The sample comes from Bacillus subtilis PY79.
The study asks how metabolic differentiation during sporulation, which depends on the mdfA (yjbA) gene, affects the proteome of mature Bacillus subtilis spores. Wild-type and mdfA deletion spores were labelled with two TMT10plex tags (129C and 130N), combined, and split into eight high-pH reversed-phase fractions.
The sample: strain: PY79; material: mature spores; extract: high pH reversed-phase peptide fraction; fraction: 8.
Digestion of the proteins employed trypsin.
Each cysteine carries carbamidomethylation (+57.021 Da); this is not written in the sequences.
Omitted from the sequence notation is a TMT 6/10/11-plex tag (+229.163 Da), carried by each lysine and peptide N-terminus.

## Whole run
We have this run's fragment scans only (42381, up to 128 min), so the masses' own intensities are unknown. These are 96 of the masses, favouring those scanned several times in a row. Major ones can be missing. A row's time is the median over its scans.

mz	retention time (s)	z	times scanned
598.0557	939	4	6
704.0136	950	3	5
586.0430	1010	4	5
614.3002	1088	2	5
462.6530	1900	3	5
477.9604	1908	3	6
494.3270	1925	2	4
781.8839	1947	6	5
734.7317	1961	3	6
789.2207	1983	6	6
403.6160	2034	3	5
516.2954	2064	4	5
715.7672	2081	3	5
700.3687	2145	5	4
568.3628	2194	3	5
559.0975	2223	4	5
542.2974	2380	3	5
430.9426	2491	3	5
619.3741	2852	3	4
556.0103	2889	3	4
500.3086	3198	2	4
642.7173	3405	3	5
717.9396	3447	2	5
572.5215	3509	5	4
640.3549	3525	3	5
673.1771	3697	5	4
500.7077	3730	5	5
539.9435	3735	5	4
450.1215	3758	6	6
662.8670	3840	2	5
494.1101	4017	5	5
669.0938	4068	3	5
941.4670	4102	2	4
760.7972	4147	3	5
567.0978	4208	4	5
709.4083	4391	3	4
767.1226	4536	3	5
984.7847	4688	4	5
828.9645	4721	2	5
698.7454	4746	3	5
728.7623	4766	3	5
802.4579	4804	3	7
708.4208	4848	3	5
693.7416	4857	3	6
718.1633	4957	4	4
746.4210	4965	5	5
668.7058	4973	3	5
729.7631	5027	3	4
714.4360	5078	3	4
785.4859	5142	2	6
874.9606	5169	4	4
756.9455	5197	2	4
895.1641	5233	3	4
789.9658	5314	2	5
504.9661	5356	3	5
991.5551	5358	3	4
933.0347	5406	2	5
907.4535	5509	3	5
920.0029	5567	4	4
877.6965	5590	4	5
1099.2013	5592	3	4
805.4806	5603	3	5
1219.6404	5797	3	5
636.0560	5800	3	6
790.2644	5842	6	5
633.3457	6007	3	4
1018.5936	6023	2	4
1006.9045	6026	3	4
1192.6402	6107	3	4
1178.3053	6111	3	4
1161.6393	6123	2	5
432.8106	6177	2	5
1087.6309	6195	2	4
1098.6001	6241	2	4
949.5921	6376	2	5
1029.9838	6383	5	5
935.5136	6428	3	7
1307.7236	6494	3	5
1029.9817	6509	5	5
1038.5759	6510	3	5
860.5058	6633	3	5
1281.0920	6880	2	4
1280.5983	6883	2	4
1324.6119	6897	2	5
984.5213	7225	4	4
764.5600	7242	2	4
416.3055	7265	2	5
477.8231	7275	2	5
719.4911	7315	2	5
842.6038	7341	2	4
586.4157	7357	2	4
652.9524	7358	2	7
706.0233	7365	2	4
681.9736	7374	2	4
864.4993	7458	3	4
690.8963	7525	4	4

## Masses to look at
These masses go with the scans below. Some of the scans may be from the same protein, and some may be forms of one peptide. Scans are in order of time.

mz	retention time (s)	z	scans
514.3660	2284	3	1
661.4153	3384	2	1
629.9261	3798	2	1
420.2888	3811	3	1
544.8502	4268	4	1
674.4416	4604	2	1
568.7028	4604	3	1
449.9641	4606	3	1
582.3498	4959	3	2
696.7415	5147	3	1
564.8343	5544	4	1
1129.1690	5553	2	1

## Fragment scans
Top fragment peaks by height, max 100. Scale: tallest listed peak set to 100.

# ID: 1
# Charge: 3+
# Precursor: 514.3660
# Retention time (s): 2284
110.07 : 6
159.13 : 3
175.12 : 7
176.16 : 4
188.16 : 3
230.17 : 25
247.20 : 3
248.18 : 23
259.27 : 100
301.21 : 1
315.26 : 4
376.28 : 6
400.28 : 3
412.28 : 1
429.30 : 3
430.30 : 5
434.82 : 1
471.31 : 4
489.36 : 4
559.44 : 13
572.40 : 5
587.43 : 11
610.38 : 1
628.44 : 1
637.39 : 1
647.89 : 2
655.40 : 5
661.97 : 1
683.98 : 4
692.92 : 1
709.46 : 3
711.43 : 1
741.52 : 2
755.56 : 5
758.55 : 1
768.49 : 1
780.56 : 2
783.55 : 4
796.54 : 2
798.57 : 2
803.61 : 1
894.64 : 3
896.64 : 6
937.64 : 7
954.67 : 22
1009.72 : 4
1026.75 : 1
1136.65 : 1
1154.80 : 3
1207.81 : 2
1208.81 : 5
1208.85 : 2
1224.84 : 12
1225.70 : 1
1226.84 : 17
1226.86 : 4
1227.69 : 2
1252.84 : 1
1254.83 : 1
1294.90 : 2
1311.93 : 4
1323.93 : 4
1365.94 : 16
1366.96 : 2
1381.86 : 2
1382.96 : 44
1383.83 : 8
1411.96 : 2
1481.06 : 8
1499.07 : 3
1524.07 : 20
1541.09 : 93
Proposed peptide: KPVLLKR (99%)
Interpreted peaks: 175.12 (y1), 230.17 (whole tag), 559.44 (a1), 587.43 (b1), 628.44 (y3-17), 741.52 (y4-17), 755.56 (a3), 758.55 (y4), 783.55 (b3), 896.64 (b4), 937.64 (y6-17), 954.67 (y6), 1009.72 (b5), 1541.09 (parent)

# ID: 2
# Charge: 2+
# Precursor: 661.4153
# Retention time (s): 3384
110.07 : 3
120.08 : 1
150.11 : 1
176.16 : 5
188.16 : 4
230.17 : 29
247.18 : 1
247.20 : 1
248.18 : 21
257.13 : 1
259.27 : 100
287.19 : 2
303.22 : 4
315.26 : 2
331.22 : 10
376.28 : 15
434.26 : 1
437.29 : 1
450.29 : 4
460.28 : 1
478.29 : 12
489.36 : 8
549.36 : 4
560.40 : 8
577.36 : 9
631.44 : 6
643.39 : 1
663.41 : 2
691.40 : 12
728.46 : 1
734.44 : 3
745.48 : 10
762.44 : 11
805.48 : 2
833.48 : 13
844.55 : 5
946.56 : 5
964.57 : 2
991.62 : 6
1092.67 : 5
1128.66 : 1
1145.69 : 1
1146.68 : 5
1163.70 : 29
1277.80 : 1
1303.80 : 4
Proposed peptide: TFVNAALK (99%)
Interpreted peaks: 120.08 (immonium F), 230.17 (whole tag), 257.13 (NAA internal), 303.22 (a1), 331.22 (b1), 376.28 (y1), 450.29 (a2), 460.28 (b2-18), 478.29 (b2), 489.36 (y2), 549.36 (a3), 560.40 (y3), 577.36 (b3), 631.44 (y4), 663.41 (a4), 691.40 (b4), 728.46 (y5-17), 734.44 (a5), 745.48 (y5), 762.44 (b5), 805.48 (a6), 833.48 (b6), 844.55 (y6), 946.56 (b7), 991.62 (y7)

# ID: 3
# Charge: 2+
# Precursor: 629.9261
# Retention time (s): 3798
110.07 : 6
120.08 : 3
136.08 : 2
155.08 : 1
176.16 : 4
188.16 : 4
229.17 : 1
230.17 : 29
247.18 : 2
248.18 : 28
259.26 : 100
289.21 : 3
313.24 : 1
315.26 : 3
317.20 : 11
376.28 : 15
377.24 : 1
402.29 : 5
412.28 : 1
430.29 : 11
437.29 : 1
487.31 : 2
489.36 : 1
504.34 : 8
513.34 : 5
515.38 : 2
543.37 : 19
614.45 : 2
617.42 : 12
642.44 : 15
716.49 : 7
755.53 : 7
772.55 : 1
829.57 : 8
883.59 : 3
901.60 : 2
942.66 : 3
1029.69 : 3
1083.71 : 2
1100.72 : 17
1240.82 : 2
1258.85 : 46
Proposed peptide: SILVLQK (95%)
Interpreted peaks: 230.17 (whole tag), 289.21 (a1), 317.20 (b1), 376.28 (y1), 402.29 (a2), 412.28 (b2-18), 430.29 (b2), 487.31 (y2-17), 504.34 (y2), 515.38 (a3), 543.37 (b3), 614.45 (a4), 617.42 (y3), 642.44 (b4), 716.49 (y4), 755.53 (b5), 829.57 (y5), 883.59 (b6), 942.66 (y6), 1258.85 (parent)

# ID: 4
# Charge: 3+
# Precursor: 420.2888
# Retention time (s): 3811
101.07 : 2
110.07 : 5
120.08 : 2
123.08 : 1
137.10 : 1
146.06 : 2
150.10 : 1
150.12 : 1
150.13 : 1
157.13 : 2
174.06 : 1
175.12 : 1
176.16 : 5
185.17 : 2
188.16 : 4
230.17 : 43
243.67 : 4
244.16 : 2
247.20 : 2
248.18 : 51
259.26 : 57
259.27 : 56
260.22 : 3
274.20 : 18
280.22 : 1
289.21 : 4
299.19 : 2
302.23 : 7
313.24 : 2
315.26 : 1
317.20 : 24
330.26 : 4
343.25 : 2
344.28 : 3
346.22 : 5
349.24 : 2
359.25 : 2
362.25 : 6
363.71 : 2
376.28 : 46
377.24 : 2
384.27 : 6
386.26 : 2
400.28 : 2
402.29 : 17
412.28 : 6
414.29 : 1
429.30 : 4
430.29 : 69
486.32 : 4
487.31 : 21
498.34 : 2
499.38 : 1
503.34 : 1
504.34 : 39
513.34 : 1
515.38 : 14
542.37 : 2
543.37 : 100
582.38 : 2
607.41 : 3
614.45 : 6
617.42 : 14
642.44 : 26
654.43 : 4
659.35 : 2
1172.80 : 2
The same neutral mass as scan 3, in a different charge state and at about the same time. Recurring here: that scan's b1, b2, b3, b4, y1, y2 and y3.
Proposed peptide: SILVLQK (95%)
Interpreted peaks: 101.07 (immonium Q), 230.17 (whole tag), 244.16 (y2-17^2), 289.21 (a1), 317.20 (b1), 359.25 (y1-17), 376.28 (y1), 402.29 (a2), 412.28 (b2-18), 430.29 (b2), 486.32 (y2-18), 487.31 (y2-17), 504.34 (y2), 515.38 (a3), 543.37 (b3), 614.45 (a4), 617.42 (y3), 642.44 (b4)

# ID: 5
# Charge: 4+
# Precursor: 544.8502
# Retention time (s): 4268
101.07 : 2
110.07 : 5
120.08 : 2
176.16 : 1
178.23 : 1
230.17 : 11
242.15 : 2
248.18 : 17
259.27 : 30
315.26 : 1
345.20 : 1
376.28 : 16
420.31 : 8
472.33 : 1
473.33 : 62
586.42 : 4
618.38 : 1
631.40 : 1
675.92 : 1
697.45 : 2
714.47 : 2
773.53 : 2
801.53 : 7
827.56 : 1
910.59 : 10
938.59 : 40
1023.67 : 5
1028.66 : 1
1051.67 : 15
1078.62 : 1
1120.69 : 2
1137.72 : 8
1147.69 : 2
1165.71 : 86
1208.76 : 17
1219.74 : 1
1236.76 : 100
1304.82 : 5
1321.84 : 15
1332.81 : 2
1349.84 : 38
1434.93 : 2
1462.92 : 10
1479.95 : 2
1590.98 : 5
Proposed peptide: DKVHINALLQLPK (99%)
Interpreted peaks: 101.07 (immonium Q), 110.07 (immonium H), 230.17 (whole tag), 242.15 (LQ internal), 345.20 (b1), 376.28 (y1), 473.33 (y2), 586.42 (y3), 697.45 (y4-17), 714.47 (y4), 773.53 (a3), 801.53 (b3), 827.56 (y5), 910.59 (a4), 938.59 (b4), 1023.67 (a5), 1051.67 (b5), 1137.72 (a6), 1165.71 (b6), 1208.76 (a7), 1236.76 (b7), 1321.84 (a8), 1332.81 (b8-17), 1349.84 (b8), 1434.93 (a9), 1462.92 (b9), 1590.98 (b10)

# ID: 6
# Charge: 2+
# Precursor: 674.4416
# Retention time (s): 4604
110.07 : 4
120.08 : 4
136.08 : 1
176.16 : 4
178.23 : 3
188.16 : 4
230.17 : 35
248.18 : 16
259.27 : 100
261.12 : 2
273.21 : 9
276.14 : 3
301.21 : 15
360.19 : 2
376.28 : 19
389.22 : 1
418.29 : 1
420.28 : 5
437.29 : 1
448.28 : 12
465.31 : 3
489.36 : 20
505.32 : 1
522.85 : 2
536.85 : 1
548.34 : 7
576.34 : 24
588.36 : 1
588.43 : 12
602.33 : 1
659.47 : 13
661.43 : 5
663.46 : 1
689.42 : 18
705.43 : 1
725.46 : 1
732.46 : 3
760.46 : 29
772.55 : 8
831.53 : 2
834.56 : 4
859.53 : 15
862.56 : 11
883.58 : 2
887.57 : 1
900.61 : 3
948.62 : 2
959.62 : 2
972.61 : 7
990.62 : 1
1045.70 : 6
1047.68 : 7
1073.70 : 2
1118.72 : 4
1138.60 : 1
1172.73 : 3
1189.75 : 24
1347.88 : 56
Proposed peptide: AFQLAVLK (99%)
Interpreted peaks: 120.08 (immonium F), 230.17 (whole tag), 273.21 (a1), 276.14 (FQ internal), 301.21 (b1), 376.28 (y1), 389.22 (FQL internal), 420.28 (a2), 448.28 (b2), 489.36 (y2), 548.34 (a3), 576.34 (b3), 588.43 (y3), 659.47 (y4), 661.43 (a4), 689.42 (b4), 732.46 (a5), 760.46 (b5), 772.55 (y5), 831.53 (a6), 859.53 (b6), 883.58 (y6-17), 900.61 (y6), 972.61 (b7), 1047.68 (y7), 1347.88 (parent)

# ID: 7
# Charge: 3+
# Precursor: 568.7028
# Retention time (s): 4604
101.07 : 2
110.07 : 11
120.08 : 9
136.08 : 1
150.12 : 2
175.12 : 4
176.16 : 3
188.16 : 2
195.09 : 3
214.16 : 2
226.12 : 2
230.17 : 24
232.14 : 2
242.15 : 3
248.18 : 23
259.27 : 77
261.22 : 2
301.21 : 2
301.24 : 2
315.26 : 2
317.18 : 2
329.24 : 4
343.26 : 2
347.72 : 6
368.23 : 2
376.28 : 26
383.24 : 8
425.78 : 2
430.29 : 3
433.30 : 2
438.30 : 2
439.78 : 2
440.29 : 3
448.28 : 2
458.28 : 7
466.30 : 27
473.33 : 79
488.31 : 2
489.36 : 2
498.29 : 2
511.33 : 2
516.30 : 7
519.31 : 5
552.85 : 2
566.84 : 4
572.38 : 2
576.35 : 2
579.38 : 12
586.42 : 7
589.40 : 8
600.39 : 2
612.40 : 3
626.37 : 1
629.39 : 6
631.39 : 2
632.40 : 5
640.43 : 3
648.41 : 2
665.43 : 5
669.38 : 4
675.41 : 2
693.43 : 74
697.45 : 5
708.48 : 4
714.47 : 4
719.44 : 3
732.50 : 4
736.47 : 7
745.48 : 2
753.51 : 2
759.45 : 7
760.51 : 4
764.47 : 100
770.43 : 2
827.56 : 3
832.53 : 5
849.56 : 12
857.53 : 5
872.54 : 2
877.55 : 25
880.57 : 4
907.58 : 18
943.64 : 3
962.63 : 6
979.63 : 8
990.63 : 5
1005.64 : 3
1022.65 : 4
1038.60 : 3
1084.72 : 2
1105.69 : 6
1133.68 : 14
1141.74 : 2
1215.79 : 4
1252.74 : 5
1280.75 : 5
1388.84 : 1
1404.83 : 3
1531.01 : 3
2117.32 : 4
Relative to scan 5, the neutral mass is about 472.29 Da lighter. Shared peaks include scan 5's y1, y2, y3, y4 and y5. Shifted by that mass: that scan's b3 to 329.24 (b1 here), b4 to 466.30 (b2 here), b5 to 579.38 (b3 here), b6 to 693.43 (b4 here), b7 to 764.47 (b5 here).
Proposed peptide: VHINALLQLPK (99%)
Interpreted peaks: 101.07 (immonium Q), 110.07 (immonium H), 214.16 (LQ-28 internal), 230.17 (whole tag), 242.15 (LQ internal), 301.24 (a1), 329.24 (b1), 376.28 (y1), 438.30 (a2), 466.30 (b2), 473.33 (y2), 579.38 (b3), 586.42 (y3), 665.43 (a4), 675.41 (b4-18), 693.43 (b4), 697.45 (y4-17), 714.47 (y4), 736.47 (a5), 764.47 (b5), 827.56 (y5), 849.56 (a6), 877.55 (b6), 990.63 (b7)

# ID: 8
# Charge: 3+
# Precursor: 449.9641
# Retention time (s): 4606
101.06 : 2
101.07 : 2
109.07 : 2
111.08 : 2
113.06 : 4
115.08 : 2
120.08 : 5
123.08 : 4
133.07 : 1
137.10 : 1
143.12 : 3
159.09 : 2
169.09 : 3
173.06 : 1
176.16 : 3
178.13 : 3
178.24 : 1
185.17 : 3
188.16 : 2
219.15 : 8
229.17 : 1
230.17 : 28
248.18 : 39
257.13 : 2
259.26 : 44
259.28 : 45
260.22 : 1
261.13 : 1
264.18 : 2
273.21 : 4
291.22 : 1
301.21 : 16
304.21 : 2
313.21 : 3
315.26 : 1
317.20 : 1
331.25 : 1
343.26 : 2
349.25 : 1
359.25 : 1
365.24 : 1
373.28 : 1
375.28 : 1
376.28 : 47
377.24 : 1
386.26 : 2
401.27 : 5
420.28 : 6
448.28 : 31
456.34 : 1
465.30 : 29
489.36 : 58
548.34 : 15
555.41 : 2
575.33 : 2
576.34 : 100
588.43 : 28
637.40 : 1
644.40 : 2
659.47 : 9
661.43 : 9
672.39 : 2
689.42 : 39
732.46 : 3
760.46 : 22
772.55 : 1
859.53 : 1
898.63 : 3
The same neutral mass as scan 6, at another charge and at about the same time. Recurring here: scan 6's b4, b5, b6, y1, y2, y3, y4 and y5.
Proposed peptide: AFQLAVLK (99%)
Interpreted peaks: 101.07 (immonium Q), 120.08 (immonium F), 230.17 (whole tag), 273.21 (a1), 301.21 (b1), 359.25 (y1-17), 376.28 (y1), 420.28 (a2), 448.28 (b2), 489.36 (y2), 548.34 (a3), 576.34 (b3), 588.43 (y3), 659.47 (y4), 661.43 (a4), 672.39 (b4-17), 689.42 (b4), 732.46 (a5), 760.46 (b5), 772.55 (y5), 859.53 (b6)

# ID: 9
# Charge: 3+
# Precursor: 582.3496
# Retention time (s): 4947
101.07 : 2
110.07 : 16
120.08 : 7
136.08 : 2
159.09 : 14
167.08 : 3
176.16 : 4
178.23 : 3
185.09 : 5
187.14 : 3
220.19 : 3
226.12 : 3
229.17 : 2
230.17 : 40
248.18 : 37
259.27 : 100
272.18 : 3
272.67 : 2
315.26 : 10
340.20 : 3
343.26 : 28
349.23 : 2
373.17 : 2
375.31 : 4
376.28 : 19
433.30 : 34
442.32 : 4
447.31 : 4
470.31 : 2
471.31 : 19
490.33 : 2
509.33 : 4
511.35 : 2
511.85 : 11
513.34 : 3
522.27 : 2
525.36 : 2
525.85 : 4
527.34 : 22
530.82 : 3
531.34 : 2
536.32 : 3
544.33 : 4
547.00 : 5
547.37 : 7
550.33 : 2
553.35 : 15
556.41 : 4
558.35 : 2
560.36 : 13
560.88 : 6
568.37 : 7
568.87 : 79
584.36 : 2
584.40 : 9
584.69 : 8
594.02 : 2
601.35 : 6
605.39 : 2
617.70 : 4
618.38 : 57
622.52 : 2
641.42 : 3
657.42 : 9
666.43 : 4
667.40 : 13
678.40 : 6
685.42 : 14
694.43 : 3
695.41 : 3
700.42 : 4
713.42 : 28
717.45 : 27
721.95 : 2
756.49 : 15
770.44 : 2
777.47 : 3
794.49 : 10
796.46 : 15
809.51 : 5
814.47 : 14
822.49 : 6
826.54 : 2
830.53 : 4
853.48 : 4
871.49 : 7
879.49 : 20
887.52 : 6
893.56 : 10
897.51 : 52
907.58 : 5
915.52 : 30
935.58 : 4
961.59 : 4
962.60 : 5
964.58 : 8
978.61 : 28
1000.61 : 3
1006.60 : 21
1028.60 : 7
Proposed peptide: LPSWTTIVGQGK (99%)
Interpreted peaks: 101.07 (immonium Q), 159.09 (immonium W), 230.17 (whole tag), 272.67 (y3-17^2), 315.26 (a1), 343.26 (b1), 376.28 (y1), 433.30 (y2), 509.33 (b3-18), 527.34 (b3), 544.33 (y3-17), 601.35 (y4-17), 618.38 (y4), 685.42 (a4), 695.41 (b4-18), 700.42 (y5-17), 713.42 (b4), 717.45 (y5), 796.46 (b5-18), 814.47 (b5), 830.53 (y6), 887.52 (a6), 897.51 (b6-18), 915.52 (b6), 1000.61 (a7), 1028.60 (b7)

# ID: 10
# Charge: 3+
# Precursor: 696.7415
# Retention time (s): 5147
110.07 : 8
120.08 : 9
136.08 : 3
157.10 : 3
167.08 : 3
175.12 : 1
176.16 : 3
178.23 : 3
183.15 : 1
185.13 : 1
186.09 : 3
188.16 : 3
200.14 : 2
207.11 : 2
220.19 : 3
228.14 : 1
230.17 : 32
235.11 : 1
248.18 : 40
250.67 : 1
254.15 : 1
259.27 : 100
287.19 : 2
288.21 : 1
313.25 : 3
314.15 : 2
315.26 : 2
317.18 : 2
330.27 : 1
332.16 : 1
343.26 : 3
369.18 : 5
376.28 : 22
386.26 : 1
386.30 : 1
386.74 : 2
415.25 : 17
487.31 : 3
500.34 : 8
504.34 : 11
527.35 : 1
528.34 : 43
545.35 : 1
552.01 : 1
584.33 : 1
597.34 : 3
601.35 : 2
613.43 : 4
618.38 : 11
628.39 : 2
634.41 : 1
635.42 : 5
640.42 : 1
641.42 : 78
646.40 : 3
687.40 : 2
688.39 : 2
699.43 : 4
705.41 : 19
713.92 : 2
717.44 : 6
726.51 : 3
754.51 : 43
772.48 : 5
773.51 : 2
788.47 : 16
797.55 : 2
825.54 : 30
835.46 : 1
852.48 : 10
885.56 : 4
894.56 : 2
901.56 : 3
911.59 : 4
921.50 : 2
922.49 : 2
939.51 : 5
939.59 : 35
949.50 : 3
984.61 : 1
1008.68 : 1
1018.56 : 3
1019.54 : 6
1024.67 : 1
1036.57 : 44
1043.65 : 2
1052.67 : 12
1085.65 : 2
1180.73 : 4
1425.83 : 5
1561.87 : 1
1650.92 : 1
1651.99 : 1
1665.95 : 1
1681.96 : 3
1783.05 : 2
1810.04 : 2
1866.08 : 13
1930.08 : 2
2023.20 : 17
Proposed peptide: GQILLANLPSFSNQK (99%)
Interpreted peaks: 120.08 (immonium F), 185.13 (LA internal), 186.09 (AN internal), 200.14 (NL-28 internal), 207.11 (SF-28 internal), 228.14 (NL internal), 230.17 (whole tag), 235.11 (SF internal), 287.19 (b1), 314.15 (PSF-18 internal), 332.16 (PSF internal), 376.28 (y1), 415.25 (b2), 487.31 (y2-17), 500.34 (a3), 504.34 (y2), 528.34 (b3), 601.35 (y3-17), 613.43 (a4), 618.38 (y3), 641.42 (b4), 687.40 (y4-18), 688.39 (y4-17), 705.41 (y4), 726.51 (a5), 754.51 (b5), 797.55 (a6), 825.54 (b6), 835.46 (y5-17), 852.48 (y5), 911.59 (a7), 921.50 (y6-18), 922.49 (y6-17), 939.51 (y6), 939.59 (b7), 1018.56 (y7-18), 1019.54 (y7-17), 1024.67 (a8), 1036.57 (y7), 1052.67 (b8)

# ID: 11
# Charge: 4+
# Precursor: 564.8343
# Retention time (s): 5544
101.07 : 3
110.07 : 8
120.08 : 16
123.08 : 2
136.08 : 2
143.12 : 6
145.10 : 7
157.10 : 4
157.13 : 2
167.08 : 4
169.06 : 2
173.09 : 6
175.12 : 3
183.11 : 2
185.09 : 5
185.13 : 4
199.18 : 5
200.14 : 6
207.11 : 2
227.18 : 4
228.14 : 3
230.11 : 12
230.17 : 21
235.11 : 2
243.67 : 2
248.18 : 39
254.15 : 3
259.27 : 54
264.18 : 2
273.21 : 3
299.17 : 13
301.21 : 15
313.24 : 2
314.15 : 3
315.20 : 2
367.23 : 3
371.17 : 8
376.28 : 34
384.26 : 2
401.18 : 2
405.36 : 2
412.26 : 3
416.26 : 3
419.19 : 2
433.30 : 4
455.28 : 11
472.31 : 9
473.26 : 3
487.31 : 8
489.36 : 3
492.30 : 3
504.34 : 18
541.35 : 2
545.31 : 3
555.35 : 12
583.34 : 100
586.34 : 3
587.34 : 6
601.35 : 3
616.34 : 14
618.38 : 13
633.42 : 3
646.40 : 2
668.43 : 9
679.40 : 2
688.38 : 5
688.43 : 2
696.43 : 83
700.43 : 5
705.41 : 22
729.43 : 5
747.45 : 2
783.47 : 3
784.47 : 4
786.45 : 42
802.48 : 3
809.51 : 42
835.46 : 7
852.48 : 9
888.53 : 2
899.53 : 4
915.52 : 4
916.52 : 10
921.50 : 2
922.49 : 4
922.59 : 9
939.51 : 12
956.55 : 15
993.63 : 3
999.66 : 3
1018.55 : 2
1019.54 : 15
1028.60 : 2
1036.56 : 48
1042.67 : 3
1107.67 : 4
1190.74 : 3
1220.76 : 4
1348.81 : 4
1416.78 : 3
Compared with scan 10, this peptide measures about 168.11 Da heavier. The peaks in common include scan 10's y1, y2, y3, y4, y5, y6 and y7. Shifted by that mass: scan 10's b3 to 696.43 (b5 here), b4 to 809.51 (b6 here), b5 to 922.59 (b7 here), b6 to 993.63 (b8 here), b7 to 1107.67 (b9 here).
Proposed peptide: APGQILLANLPSFSNQK (99%)
Interpreted peaks: 120.08 (immonium F), 157.10 (PS-28 internal), 157.13 (LA-28 internal), 167.08 (PS-18 internal), 185.09 (PS internal), 185.13 (LA internal), 199.18 (IL-28 internal), 200.14 (NL-28 internal), 207.11 (SF-28 internal), 227.18 (IL internal), 228.14 (NL internal), 230.17 (whole tag), 235.11 (SF internal), 273.21 (a1), 299.17 (GQI internal), 301.21 (b1), 376.28 (y1), 412.26 (GQIL internal), 419.19 (PSFS internal), 455.28 (b3), 487.31 (y2-17), 504.34 (y2), 555.35 (a4), 583.34 (b4), 601.35 (y3-17), 618.38 (y3), 668.43 (a5), 679.40 (b5-17), 688.38 (y4-17), 696.43 (b5), 705.41 (y4), 809.51 (b6), 835.46 (y5-17), 852.48 (y5), 921.50 (y6-18), 922.49 (y6-17), 922.59 (b7), 939.51 (y6), 993.63 (b8), 1018.55 (y7-18), 1019.54 (y7-17), 1036.56 (y7), 1107.67 (b9), 1220.76 (b10)

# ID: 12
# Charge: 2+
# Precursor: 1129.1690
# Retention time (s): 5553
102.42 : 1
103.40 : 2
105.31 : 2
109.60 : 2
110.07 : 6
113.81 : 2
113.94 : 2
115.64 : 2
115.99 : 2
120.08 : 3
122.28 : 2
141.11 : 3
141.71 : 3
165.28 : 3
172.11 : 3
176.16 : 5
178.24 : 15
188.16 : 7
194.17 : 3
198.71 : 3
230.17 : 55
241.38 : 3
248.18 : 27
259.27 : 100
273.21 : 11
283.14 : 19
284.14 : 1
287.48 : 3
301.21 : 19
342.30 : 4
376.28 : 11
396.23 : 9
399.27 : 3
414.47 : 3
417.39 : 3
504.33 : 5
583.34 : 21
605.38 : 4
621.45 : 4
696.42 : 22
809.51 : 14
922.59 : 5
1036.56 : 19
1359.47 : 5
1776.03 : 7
Proposed peptide: APGQILLANLPSFSNQK with an M+1 precursor (90%)
Interpreted peaks: 120.08 (immonium F), 230.17 (whole tag), 273.21 (a1), 283.14 (PGQ internal), 301.21 (b1), 376.28 (y1), 396.23 (PGQI internal), 504.33 (y2), 583.34 (b4), 696.42 (b5), 809.51 (b6), 922.59 (b7), 1036.56 (y7)

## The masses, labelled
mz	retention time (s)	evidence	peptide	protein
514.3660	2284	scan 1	KPVLLKR	aroA
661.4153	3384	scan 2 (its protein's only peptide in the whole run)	TFVNAALK	speH (rests on one peptide)
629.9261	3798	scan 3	SILVLQK	ytxK
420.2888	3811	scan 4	SILVLQK	ytxK
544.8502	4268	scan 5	DKVHINALLQLPK	ytxK
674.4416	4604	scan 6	AFQLAVLK	ytxK
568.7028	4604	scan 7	VHINALLQLPK	ytxK
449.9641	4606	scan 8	AFQLAVLK	ytxK
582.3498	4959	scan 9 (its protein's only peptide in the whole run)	LPSWTTIVGQGK	yobO (rests on one peptide)
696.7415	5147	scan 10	GQILLANLPSFSNQK	ytxK
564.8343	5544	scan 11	APGQILLANLPSFSNQK	ytxK
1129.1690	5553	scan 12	APGQILLANLPSFSNQK with an M+1 precursor	ytxK

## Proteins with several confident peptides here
- Scans 3, 4, 5, 6, 7, 8, 10, 11 and 12: 6 peptides of Uncharacterized protein YtxK (ytxK, P37876). These scans cover residues 78-85, 260-272, 283-289 and 296-312 of its 329 residues.